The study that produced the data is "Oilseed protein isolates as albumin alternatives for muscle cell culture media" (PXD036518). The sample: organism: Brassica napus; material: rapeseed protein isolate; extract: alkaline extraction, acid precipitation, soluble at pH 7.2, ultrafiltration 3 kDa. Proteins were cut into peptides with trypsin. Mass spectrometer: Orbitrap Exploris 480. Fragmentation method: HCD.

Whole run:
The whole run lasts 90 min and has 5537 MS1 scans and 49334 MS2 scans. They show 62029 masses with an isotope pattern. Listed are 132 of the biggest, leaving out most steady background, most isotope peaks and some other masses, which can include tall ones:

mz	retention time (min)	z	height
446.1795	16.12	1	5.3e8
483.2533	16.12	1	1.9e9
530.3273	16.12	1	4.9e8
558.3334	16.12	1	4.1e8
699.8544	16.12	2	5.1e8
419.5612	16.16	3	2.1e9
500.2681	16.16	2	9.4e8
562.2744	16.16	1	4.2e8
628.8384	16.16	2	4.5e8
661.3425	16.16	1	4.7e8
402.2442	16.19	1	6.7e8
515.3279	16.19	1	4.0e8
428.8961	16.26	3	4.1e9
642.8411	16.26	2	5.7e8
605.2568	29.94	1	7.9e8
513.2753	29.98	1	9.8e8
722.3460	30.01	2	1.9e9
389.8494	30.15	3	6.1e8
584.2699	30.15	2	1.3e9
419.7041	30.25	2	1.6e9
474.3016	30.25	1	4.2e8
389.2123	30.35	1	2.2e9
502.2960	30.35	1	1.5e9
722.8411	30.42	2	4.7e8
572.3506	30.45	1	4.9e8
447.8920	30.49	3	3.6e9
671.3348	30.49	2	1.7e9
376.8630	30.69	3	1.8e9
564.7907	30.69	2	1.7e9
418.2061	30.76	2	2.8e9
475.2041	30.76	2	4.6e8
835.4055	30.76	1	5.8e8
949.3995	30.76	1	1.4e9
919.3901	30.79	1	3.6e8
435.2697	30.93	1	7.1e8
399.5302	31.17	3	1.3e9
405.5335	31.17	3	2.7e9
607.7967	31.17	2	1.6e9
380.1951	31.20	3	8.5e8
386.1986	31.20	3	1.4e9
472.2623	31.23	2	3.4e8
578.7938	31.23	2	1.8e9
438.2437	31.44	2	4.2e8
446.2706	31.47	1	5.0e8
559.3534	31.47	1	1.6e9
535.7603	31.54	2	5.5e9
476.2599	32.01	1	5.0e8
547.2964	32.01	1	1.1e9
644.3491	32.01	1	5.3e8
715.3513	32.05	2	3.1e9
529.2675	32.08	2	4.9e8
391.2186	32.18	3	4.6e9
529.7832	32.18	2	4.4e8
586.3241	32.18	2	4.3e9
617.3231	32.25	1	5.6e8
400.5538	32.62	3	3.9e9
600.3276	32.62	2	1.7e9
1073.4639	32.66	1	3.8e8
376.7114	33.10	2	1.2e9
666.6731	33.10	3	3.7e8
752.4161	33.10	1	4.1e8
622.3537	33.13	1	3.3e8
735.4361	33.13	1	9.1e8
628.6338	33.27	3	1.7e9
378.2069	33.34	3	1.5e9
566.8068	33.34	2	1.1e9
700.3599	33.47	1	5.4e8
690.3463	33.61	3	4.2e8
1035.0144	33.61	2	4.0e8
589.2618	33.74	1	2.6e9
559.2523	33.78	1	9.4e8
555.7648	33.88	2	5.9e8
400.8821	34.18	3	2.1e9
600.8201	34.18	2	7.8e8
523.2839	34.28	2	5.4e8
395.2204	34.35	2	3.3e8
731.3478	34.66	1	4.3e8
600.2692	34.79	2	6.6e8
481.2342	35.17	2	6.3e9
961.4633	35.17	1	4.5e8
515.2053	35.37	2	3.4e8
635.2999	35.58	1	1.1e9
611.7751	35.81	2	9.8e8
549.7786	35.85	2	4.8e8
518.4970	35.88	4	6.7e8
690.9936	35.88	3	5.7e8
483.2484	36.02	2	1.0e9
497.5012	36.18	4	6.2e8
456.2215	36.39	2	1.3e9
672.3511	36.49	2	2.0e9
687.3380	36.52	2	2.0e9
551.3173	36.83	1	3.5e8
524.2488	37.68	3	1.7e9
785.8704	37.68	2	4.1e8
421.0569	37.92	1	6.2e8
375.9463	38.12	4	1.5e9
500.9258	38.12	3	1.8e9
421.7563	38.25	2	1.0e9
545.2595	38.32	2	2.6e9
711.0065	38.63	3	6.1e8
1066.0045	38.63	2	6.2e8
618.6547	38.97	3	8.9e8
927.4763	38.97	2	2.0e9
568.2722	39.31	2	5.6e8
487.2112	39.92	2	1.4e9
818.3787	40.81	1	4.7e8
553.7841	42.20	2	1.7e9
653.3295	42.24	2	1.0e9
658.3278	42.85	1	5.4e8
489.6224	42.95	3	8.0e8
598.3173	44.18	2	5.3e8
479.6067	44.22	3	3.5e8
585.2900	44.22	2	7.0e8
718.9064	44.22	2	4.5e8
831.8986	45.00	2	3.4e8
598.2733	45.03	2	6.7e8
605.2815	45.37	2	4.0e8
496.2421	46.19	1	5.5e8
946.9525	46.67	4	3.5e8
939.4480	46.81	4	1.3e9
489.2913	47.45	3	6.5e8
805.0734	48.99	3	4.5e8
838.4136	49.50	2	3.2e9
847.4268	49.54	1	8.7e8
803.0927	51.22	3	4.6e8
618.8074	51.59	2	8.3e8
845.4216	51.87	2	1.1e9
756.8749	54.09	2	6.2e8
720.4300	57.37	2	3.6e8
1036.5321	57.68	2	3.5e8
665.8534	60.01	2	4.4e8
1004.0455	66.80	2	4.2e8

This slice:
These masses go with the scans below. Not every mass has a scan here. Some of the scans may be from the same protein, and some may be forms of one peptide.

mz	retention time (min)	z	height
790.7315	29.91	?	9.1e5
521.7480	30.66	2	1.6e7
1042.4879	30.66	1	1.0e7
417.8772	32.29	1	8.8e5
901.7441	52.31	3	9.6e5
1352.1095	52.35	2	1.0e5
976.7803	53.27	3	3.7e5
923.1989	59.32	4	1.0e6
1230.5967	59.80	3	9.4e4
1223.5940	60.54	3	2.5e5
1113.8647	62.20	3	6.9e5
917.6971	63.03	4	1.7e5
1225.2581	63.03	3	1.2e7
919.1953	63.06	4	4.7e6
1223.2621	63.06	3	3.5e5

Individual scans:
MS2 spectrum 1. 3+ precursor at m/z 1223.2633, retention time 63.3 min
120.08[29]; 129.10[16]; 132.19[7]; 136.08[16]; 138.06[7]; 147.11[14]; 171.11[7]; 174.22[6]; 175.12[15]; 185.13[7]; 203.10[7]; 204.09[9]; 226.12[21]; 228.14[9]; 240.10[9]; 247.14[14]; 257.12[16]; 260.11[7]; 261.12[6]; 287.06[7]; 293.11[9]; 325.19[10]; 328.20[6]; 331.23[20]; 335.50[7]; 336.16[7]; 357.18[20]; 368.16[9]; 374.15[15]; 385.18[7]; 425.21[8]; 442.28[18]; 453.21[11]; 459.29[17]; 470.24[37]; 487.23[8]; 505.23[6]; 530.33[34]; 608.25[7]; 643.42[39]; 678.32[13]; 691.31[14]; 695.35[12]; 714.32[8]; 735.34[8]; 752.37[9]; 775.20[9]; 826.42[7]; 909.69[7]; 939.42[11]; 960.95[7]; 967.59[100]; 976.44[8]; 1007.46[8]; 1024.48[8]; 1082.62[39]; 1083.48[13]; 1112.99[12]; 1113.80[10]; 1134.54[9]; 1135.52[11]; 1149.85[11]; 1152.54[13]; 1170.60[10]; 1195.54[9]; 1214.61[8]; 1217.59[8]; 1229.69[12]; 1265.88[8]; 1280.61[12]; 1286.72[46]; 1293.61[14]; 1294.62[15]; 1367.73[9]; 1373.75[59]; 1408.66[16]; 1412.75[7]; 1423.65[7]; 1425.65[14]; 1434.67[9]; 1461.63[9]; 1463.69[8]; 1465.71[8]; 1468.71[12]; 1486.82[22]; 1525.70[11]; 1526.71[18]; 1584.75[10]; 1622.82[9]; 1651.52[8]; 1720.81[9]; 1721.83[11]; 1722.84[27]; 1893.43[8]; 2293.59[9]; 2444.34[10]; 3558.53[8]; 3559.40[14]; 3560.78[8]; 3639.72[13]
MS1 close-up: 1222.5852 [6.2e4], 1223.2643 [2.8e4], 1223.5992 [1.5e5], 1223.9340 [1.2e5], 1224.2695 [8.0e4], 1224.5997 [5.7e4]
Fragment matches: 147.11 (y1), 331.23 (y3), 459.29 (y4), 530.33 (y5), 643.42 (y6), 967.59 (y9), 1082.62 (y10), 1229.69 (y11), 1286.72 (y12), 1373.75 (y13), 1486.82 (y14), 185.13 (b2), 470.24 (b5), 695.35 (b7), 752.37 (b8), 1024.48 (b11), 1152.54 (b12), 1280.61 (b13), 1408.66 (b14), 129.10 (y1-H2O), 453.21 (b5-NH3), 678.32 (b7-NH3), 735.34 (b8-NH3), 1007.46 (b11-NH3), 1134.54 (b12-H2O), 1135.52 (b12-NH3), 1217.59 (precursor-NH3+++), 226.12 (internal PQ), 228.14 (internal QV), 257.12 (internal QQ), 261.12 (internal M[+15.9949]L), 325.19 (internal PQV), 385.18 (internal QQQ), 120.08 (imm F)
Candidates, best first:
#1 LAGNNPQGGSQQQQQQQQNM[+15.9949]LSGFDPQVLAQALK	99%
Source protein: Cruciferin CRU1 (CRU1, P33525)

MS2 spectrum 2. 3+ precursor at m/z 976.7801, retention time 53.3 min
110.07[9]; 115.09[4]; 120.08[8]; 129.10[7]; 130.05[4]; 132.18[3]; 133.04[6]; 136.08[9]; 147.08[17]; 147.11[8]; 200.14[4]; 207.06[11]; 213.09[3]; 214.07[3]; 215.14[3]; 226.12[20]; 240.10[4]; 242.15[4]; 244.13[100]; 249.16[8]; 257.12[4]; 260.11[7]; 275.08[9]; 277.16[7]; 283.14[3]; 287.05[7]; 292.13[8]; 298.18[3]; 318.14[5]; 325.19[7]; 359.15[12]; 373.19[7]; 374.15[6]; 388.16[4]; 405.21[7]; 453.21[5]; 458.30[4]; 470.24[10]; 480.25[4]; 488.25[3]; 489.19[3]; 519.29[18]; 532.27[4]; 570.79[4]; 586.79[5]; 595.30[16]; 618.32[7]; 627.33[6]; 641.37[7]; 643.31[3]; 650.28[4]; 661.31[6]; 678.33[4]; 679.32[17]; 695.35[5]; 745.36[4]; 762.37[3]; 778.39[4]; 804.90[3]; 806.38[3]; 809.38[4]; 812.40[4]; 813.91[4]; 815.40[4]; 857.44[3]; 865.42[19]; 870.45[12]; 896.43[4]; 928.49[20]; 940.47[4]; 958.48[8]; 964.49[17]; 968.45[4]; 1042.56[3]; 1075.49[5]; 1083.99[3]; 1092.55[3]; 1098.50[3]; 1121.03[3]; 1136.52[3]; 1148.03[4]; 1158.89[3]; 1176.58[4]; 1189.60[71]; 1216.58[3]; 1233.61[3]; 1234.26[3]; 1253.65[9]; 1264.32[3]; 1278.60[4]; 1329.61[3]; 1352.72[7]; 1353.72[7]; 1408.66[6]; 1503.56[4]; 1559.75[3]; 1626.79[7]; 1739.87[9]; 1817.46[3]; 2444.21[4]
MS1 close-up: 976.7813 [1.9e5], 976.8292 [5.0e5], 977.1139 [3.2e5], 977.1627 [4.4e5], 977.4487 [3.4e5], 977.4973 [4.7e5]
Against scan 1, the neutral mass is about 739.45 Da lighter. The peaks in common include scan 1's b5, b7 and b14.
Fragment matches: 147.08 (y1), 244.13 (y2), 359.15 (y3), 650.28 (y6), 242.15 (b3), 470.24 (b5), 695.35 (b7), 809.38 (b9), 896.43 (b10), 1408.66 (b14), 130.05 (y1-NH3), 226.12 (y2-H2O), 745.36 (y7-H2O), 453.21 (b5-NH3), 283.14 (internal PQG), 292.13 (internal SGF), 374.15 (internal QNM), 405.21 (internal LSGF), 120.08 (imm F)
Candidates, best first:
#1 LAGNNPQGGSQQQQQQQQNMLSGFDPQ	90%
Source protein: Cruciferin CRU1 (CRU1, P33525)

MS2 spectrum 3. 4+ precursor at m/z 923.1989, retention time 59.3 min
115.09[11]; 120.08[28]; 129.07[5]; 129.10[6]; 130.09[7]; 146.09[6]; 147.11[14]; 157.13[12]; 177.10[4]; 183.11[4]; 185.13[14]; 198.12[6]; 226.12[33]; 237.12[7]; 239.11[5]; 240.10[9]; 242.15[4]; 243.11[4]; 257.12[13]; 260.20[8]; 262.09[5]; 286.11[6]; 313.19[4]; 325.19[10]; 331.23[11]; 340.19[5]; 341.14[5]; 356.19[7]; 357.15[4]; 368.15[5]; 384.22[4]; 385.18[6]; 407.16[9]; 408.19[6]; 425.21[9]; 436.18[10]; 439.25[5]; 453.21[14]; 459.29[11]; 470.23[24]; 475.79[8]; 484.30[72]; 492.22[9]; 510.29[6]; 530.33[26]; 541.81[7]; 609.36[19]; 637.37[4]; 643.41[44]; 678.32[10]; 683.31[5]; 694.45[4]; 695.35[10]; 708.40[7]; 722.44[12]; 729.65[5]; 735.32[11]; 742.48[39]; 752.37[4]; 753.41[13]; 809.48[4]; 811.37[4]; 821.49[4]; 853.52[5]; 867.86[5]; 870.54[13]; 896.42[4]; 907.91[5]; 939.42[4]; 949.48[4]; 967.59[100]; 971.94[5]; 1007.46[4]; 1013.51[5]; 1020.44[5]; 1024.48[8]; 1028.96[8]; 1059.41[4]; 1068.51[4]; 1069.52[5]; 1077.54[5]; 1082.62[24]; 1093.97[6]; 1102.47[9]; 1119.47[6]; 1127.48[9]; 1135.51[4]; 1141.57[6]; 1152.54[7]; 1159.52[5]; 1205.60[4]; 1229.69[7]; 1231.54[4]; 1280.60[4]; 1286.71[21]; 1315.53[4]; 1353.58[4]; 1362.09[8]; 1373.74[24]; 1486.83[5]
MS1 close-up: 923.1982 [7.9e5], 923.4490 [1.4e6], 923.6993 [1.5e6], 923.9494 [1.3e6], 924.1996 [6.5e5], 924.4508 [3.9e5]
Fragment matches: none made
Candidates, best first: unassigned

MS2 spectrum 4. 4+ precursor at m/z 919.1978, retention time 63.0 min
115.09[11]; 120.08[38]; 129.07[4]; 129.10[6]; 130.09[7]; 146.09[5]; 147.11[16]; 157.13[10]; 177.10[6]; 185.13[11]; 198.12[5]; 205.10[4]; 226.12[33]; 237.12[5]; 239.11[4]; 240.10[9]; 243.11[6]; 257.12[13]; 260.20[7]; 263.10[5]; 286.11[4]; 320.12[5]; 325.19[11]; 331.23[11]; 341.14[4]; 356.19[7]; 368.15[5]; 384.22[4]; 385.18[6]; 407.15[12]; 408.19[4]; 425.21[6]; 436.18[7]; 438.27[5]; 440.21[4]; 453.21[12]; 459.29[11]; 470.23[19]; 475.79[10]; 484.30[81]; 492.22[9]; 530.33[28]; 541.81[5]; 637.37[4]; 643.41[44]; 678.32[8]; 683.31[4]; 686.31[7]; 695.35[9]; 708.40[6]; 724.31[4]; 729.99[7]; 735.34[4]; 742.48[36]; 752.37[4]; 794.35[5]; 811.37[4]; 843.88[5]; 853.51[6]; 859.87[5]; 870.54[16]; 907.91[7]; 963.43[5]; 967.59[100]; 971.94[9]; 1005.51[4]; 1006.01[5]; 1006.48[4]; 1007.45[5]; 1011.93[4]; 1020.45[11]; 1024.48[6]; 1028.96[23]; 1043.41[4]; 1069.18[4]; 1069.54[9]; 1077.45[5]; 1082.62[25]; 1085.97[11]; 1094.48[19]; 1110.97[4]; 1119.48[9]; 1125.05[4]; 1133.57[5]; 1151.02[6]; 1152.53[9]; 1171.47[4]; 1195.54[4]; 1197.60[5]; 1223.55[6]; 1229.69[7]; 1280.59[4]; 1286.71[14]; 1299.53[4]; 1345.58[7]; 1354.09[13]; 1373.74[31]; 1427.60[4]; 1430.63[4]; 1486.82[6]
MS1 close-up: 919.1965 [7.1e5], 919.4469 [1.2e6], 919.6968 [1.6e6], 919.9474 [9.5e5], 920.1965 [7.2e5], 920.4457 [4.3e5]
Fragment matches: none made
Candidates, best first: not identified

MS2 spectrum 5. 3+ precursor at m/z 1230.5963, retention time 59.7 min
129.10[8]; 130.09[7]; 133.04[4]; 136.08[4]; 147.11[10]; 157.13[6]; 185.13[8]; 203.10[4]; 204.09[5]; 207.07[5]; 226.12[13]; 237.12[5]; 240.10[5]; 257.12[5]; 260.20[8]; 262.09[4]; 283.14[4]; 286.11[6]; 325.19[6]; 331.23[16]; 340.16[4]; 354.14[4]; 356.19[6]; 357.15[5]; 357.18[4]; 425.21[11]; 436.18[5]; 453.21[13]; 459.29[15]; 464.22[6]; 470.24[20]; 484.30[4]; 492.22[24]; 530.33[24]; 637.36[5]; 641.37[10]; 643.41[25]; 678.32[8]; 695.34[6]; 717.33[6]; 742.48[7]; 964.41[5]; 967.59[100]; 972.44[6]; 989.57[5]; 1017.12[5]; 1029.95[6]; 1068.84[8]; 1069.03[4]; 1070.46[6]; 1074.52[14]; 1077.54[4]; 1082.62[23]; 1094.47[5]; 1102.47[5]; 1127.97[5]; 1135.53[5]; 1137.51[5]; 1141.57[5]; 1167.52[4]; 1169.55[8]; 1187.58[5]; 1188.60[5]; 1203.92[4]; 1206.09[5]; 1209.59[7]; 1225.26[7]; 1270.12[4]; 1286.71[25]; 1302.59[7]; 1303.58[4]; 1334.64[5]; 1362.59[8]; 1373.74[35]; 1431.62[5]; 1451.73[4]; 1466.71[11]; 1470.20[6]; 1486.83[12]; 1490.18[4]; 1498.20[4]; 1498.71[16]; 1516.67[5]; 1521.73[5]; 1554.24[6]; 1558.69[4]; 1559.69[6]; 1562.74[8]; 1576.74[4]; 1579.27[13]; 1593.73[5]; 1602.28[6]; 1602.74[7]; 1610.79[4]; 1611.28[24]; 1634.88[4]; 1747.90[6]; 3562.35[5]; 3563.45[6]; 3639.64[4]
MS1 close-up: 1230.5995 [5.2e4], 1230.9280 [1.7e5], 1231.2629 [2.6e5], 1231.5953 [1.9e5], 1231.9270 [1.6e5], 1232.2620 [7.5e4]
Fragment matches: none made
Candidates, best first: not identified

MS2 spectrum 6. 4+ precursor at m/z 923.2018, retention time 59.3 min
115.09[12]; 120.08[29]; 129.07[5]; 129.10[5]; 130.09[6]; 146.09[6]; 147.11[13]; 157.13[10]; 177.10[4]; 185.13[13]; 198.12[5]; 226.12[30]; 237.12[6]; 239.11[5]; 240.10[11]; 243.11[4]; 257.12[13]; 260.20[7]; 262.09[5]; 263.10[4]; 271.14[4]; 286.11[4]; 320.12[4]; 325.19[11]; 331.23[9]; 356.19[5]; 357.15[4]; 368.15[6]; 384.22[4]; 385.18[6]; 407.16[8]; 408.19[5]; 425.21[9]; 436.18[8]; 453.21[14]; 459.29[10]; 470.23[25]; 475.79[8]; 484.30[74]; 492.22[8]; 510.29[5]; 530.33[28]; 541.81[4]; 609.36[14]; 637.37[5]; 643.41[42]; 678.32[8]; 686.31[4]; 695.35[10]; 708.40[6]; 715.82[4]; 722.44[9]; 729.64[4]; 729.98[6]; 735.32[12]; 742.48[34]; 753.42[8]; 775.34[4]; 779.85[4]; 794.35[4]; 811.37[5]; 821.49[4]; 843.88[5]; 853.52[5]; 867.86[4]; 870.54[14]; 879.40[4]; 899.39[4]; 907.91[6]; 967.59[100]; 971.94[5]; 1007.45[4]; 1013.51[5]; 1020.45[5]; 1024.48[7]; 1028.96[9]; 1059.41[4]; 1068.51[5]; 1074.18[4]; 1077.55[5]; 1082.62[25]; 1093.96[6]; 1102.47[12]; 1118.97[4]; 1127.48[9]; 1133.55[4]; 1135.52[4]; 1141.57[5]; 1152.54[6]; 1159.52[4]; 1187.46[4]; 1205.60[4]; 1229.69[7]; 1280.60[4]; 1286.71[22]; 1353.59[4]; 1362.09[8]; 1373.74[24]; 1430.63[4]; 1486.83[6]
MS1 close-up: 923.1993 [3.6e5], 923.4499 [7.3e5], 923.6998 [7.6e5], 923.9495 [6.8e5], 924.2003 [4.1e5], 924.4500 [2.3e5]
Fragment matches: none made
Candidates, best first: unknown

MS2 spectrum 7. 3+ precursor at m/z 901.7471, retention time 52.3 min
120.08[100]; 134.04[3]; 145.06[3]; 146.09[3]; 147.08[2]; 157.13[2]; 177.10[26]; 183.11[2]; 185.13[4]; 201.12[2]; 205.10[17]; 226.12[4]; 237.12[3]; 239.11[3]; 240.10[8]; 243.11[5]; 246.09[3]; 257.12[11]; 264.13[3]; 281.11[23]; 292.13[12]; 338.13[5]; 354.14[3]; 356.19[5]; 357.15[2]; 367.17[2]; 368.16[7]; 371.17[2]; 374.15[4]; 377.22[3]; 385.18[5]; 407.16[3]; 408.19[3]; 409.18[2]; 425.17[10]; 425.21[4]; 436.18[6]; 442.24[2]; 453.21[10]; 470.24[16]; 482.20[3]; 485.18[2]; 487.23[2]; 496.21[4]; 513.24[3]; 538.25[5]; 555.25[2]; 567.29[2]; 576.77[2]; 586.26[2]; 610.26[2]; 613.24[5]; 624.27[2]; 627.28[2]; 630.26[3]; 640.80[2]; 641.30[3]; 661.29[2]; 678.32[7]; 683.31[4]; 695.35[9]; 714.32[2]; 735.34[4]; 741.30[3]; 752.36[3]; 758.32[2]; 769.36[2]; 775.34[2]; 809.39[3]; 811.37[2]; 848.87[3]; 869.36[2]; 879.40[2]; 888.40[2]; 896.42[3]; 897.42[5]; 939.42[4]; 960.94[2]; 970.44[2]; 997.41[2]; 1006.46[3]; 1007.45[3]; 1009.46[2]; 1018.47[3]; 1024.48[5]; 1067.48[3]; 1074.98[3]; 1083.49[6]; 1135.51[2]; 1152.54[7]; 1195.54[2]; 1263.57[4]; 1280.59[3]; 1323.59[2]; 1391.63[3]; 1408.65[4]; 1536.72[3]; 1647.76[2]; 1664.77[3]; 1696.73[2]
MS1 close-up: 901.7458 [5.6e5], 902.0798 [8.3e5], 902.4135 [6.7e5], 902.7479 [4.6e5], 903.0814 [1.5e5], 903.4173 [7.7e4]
Relative to scan 2, this peptide measures about 225.10 Da lighter. Recurring here: scan 2's b5, b7, b9, b10 and b14.
Fragment matches: 134.04 (y1), 281.11 (y2), 338.13 (y3), 425.17 (y4), 538.25 (y5), 185.13 (b2), 356.19 (b4), 470.24 (b5), 567.29 (b6), 695.35 (b7), 809.39 (b9), 896.42 (b10), 1024.48 (b11), 1152.54 (b12), 1280.59 (b13), 1408.65 (b14), 1536.72 (b15), 1664.77 (b16), 407.16 (y4-H2O), 453.21 (b5-NH3), 678.32 (b7-NH3), 735.34 (b8-NH3), 879.40 (b10-NH3), 1006.46 (b11-H2O), 1007.45 (b11-NH3), 1135.51 (b12-NH3), 1263.57 (b13-NH3), 1391.63 (b14-NH3), 1647.76 (b16-NH3), 157.13 (a2), 442.24 (a5), 145.06 (internal GS), 177.10 (internal GF-CO), 183.11 (internal LS-H2O), 201.12 (internal LS), 205.10 (internal GF), 226.12 (internal PQ), 243.11 (internal QN), 246.09 (internal NM), 257.12 (internal QQ), 292.13 (internal SGF), 357.15 (internal AGNN), 371.17 (internal QQN), 374.15 (internal QNM), 385.18 (internal QQQ), 487.23 (internal QNML), 513.24 (internal QQQQ), 555.25 (internal PQGGSQ), 120.08 (imm F)
Candidates, best first:
#1 LAGNNPQGGSQQQQQQQQNMLSGFD	99%
Source protein: Cruciferin CRU1 (CRU1, P33525)

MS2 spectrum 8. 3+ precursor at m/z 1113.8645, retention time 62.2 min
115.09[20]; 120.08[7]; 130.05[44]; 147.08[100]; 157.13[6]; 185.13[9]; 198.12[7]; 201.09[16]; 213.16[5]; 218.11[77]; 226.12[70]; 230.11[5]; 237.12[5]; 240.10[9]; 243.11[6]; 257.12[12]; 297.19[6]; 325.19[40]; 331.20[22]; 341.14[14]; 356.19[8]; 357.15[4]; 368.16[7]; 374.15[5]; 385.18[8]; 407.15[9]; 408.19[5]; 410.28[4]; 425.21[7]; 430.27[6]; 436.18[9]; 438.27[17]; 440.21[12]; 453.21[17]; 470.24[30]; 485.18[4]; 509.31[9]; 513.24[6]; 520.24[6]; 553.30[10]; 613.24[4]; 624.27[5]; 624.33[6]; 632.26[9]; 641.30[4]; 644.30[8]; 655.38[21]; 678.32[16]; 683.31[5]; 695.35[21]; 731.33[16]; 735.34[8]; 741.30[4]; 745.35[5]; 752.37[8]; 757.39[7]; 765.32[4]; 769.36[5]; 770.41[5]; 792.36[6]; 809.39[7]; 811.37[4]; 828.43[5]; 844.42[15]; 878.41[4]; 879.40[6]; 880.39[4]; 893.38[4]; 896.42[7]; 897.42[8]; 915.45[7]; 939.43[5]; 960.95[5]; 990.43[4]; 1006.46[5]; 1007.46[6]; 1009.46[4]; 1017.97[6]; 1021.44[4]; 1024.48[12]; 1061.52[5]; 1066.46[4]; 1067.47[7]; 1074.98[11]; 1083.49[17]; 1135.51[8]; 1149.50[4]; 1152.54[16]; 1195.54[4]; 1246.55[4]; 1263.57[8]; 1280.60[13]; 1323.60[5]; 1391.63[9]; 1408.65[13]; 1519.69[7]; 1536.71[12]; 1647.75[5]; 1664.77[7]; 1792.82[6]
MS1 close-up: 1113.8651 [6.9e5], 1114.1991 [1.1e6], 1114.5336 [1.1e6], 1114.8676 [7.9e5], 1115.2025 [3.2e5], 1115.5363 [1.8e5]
Relative to scan 2, the neutral mass is about 411.25 Da heavier. Recurring here: scan 2's b5, b7, b9, b10, b14 and y1. Shifted by that mass: that scan's y2 to 655.38 (y6 here), y3 to 770.41 (y7 here), y6 to 1061.52 (y10 here).
Fragment matches: 147.08 (y1), 218.11 (y2), 331.20 (y3), 430.27 (y4), 655.38 (y6), 770.41 (y7), 1061.52 (y10), 185.13 (b2), 356.19 (b4), 470.24 (b5), 695.35 (b7), 752.37 (b8), 809.39 (b9), 896.42 (b10), 1024.48 (b11), 1152.54 (b12), 1280.60 (b13), 1408.65 (b14), 1536.71 (b15), 1664.77 (b16), 1792.82 (b17), 130.05 (y1-NH3), 201.09 (y2-NH3), 453.21 (b5-NH3), 678.32 (b7-NH3), 735.34 (b8-NH3), 792.36 (b9-NH3), 878.41 (b10-H2O), 879.40 (b10-NH3), 1006.46 (b11-H2O), 1007.46 (b11-NH3), 1135.51 (b12-NH3), 1263.57 (b13-NH3), 1391.63 (b14-NH3), 1519.69 (b15-NH3), 1647.75 (b16-NH3), 157.13 (a2), 198.12 (internal PQ-CO), 213.16 (internal VL), 226.12 (internal PQ), 243.11 (internal QN), 257.12 (internal QQ), 325.19 (internal PQV), 341.14 (internal DPQ), 357.15 (internal AGNN), 374.15 (internal QNM), 385.18 (internal QQQ), 407.15 (internal SGFD), 438.27 (internal PQVL), 440.21 (internal DPQV), 509.31 (internal PQVLA), 513.24 (internal QQQQ), 120.08 (imm F)
Candidates, best first:
#1 LAGNNPQGGSQQQQQQQQNMLSGFDPQVLAQ	99%
Source protein: Cruciferin CRU1 (CRU1, P33525)

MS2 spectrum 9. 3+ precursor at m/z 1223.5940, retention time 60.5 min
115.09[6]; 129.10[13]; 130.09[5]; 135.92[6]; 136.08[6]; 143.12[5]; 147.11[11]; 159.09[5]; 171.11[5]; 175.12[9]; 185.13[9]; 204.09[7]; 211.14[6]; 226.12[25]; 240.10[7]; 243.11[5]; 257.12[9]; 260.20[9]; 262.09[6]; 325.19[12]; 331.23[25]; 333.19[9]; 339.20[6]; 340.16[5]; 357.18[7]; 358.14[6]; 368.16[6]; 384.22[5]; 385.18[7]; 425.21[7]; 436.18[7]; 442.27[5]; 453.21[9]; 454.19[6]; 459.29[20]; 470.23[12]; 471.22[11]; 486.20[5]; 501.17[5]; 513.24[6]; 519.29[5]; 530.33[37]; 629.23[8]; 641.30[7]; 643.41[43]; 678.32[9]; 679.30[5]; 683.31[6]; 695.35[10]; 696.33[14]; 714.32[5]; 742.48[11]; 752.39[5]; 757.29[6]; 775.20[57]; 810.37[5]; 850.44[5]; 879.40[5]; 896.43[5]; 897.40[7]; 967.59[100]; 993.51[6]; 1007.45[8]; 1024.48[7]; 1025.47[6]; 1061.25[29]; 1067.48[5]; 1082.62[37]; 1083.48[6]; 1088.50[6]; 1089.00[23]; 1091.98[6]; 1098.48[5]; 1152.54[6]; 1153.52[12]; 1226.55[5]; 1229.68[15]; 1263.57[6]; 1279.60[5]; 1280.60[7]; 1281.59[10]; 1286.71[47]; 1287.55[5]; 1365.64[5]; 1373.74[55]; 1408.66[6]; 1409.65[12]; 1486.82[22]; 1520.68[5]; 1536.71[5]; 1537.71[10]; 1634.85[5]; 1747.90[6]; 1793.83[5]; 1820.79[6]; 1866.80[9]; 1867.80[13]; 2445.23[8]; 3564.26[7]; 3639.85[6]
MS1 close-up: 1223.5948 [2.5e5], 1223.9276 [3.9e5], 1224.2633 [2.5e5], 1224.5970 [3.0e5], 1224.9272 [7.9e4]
Relative to scan 1, this peptide measures about 0.99 Da heavier. The peaks in common include scan 1's y5, y6, y9, y10, y11, y12, y13 and y14. Moved by the same mass: that scan's b5 to 471.22, b7 to 696.33, b11 to 1025.47, b12 to 1153.52, b13 to 1281.59.
Fragment matches: 147.11 (y1), 260.20 (y2), 331.23 (y3), 459.29 (y4), 530.33 (y5), 643.41 (y6), 742.48 (y7), 967.59 (y9), 1082.62 (y10), 1229.68 (y11), 1286.71 (y12), 1373.74 (y13), 1486.82 (y14), 1747.90 (y16), 185.13 (b2), 357.18 (b4), 471.22 (b5), 696.33 (b7), 810.37 (b9), 897.40 (b10), 1025.47 (b11), 1153.52 (b12), 1281.59 (b13), 1409.65 (b14), 1537.71 (b15), 1793.83 (b17), 129.10 (y1-H2O), 130.09 (y1-NH3), 442.27 (y4-NH3), 993.51 (y18-H2O++), 453.21 (b5-H2O), 454.19 (b5-NH3), 678.32 (b7-H2O), 679.30 (b7-NH3), 879.40 (b10-H2O), 1007.45 (b11-H2O), 1263.57 (b13-H2O), 1520.68 (b15-NH3), 226.12 (internal PQ), 243.11 (internal QN), 257.12 (internal QQ), 262.09 (internal NM[+15.9949]), 325.19 (internal PQV), 340.16 (internal NPQ), 358.14 (internal AGN[+0.9840]N), 384.22 (internal LAQA), 385.18 (internal QQQ), 513.24 (internal QQQQ)
Candidates, best first:
#1 LAGN[+0.9840]NPQGGSQQQQQQQQNM[+15.9949]LSGFDPQVLAQALK	90%
Source protein: Cruciferin CRU1 (CRU1, P33525)

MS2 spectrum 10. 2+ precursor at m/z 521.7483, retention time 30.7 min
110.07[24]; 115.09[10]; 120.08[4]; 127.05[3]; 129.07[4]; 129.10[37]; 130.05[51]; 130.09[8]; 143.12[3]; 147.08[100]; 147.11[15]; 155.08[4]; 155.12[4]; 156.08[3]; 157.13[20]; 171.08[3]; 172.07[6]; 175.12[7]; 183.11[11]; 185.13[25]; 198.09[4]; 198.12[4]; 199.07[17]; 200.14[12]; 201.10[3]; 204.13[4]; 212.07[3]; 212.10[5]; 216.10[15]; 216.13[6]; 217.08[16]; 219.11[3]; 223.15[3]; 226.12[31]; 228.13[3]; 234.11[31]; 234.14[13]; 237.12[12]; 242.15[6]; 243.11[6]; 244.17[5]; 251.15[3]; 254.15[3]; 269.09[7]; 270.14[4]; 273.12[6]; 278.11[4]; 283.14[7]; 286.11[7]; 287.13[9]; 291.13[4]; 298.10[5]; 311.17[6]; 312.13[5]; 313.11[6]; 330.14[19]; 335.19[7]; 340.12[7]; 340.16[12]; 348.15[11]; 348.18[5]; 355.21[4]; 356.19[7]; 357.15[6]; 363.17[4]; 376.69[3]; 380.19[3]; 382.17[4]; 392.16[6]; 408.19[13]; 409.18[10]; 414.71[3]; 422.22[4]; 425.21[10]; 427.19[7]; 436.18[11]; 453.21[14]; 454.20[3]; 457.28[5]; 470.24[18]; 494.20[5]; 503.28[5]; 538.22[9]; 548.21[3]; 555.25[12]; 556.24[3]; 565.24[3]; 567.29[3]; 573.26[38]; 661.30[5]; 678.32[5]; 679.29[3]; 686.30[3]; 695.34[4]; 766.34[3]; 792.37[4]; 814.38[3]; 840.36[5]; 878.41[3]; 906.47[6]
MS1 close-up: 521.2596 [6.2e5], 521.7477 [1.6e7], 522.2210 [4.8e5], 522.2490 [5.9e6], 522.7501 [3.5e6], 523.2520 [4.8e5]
Against scan 7, this peptide measures about 1660.74 Da lighter. The peaks in common include that scan's b2, b4, b5, b6 and b7.
Fragment matches: 147.08 (y1), 234.11 (y2), 291.13 (y3), 348.15 (y4), 573.26 (y6), 185.13 (b2), 242.15 (b3), 356.19 (b4), 470.24 (b5), 567.29 (b6), 695.34 (b7), 129.07 (y1-H2O), 130.05 (y1-NH3), 216.10 (y2-H2O), 217.08 (y2-NH3), 273.12 (y3-H2O), 330.14 (y4-H2O), 555.25 (y6-H2O), 840.36 (y9-H2O), 453.21 (b5-NH3), 678.32 (b7-NH3), 792.37 (b9-NH3), 878.41 (b10-H2O), 157.13 (a2), 172.07 (internal GN), 198.12 (internal PQ-CO), 212.10 (internal NP), 226.12 (internal PQ), 243.11 (internal AGN), 283.14 (internal PQG), 286.11 (internal GNN), 340.16 (internal NPQ), 357.15 (internal AGNN), 427.19 (internal PQGGS), 454.20 (internal NNPQ)
Candidates, best first:
#1 LAGNNPQGGSQ	99%
Source protein: Cruciferin CRU1 (CRU1, P33525)

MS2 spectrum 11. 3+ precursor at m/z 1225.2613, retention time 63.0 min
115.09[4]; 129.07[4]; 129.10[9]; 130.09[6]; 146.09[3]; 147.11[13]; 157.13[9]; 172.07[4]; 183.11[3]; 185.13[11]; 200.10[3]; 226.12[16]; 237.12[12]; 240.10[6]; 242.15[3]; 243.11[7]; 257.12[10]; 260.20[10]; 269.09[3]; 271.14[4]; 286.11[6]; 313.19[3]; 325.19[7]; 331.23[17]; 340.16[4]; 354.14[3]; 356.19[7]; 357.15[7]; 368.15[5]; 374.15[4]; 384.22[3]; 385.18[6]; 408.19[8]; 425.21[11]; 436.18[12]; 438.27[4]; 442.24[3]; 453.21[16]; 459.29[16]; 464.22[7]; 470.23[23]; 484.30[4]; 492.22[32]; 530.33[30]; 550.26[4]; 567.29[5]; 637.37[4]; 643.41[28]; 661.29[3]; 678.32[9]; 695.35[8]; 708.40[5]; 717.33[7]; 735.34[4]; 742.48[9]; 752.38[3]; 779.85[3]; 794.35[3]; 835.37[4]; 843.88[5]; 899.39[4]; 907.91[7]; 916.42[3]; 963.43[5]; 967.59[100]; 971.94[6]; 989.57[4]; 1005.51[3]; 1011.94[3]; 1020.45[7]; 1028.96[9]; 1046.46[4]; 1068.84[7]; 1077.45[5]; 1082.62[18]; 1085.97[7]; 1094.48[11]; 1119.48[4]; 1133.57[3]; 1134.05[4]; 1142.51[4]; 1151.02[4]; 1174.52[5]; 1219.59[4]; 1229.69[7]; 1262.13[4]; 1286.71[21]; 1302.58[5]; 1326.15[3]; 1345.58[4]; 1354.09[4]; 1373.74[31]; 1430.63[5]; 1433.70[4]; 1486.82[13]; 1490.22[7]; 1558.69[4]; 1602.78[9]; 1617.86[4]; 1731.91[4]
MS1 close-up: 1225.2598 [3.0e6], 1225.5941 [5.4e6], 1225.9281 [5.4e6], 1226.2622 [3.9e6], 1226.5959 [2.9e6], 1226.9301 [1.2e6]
Fragment matches: none made
Candidates, best first: no confident match

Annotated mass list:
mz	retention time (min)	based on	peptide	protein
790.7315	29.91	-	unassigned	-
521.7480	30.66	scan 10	LAGNNPQGGSQ	CRU1
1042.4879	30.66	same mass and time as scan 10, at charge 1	LAGNNPQGGSQ	CRU1
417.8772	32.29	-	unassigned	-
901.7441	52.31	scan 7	LAGNNPQGGSQQQQQQQQNMLSGFD	CRU1
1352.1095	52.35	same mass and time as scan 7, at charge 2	LAGNNPQGGSQQQQQQQQNMLSGFD	CRU1
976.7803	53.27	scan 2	LAGNNPQGGSQQQQQQQQNMLSGFDPQ	CRU1
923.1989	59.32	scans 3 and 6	unassigned	-
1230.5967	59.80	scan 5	unassigned	-
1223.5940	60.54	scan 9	LAGN[+0.9840]NPQGGSQQQQQQQQNM[+15.9949]LSGFDPQVLAQALK	CRU1
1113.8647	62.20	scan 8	LAGNNPQGGSQQQQQQQQNMLSGFDPQVLAQ	CRU1
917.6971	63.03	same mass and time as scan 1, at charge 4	LAGNNPQGGSQQQQQQQQNM[+15.9949]LSGFDPQVLAQALK	CRU1
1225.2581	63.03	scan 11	unassigned	-
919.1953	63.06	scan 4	unassigned	-
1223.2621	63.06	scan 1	LAGNNPQGGSQQQQQQQQNM[+15.9949]LSGFDPQVLAQALK	CRU1

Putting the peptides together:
- Scans 1, 2, 7, 8, 9 and 10: 5 peptides of Cruciferin CRU1 (CRU1, P33525). These scans cover residues 231-264 of its 509 residues.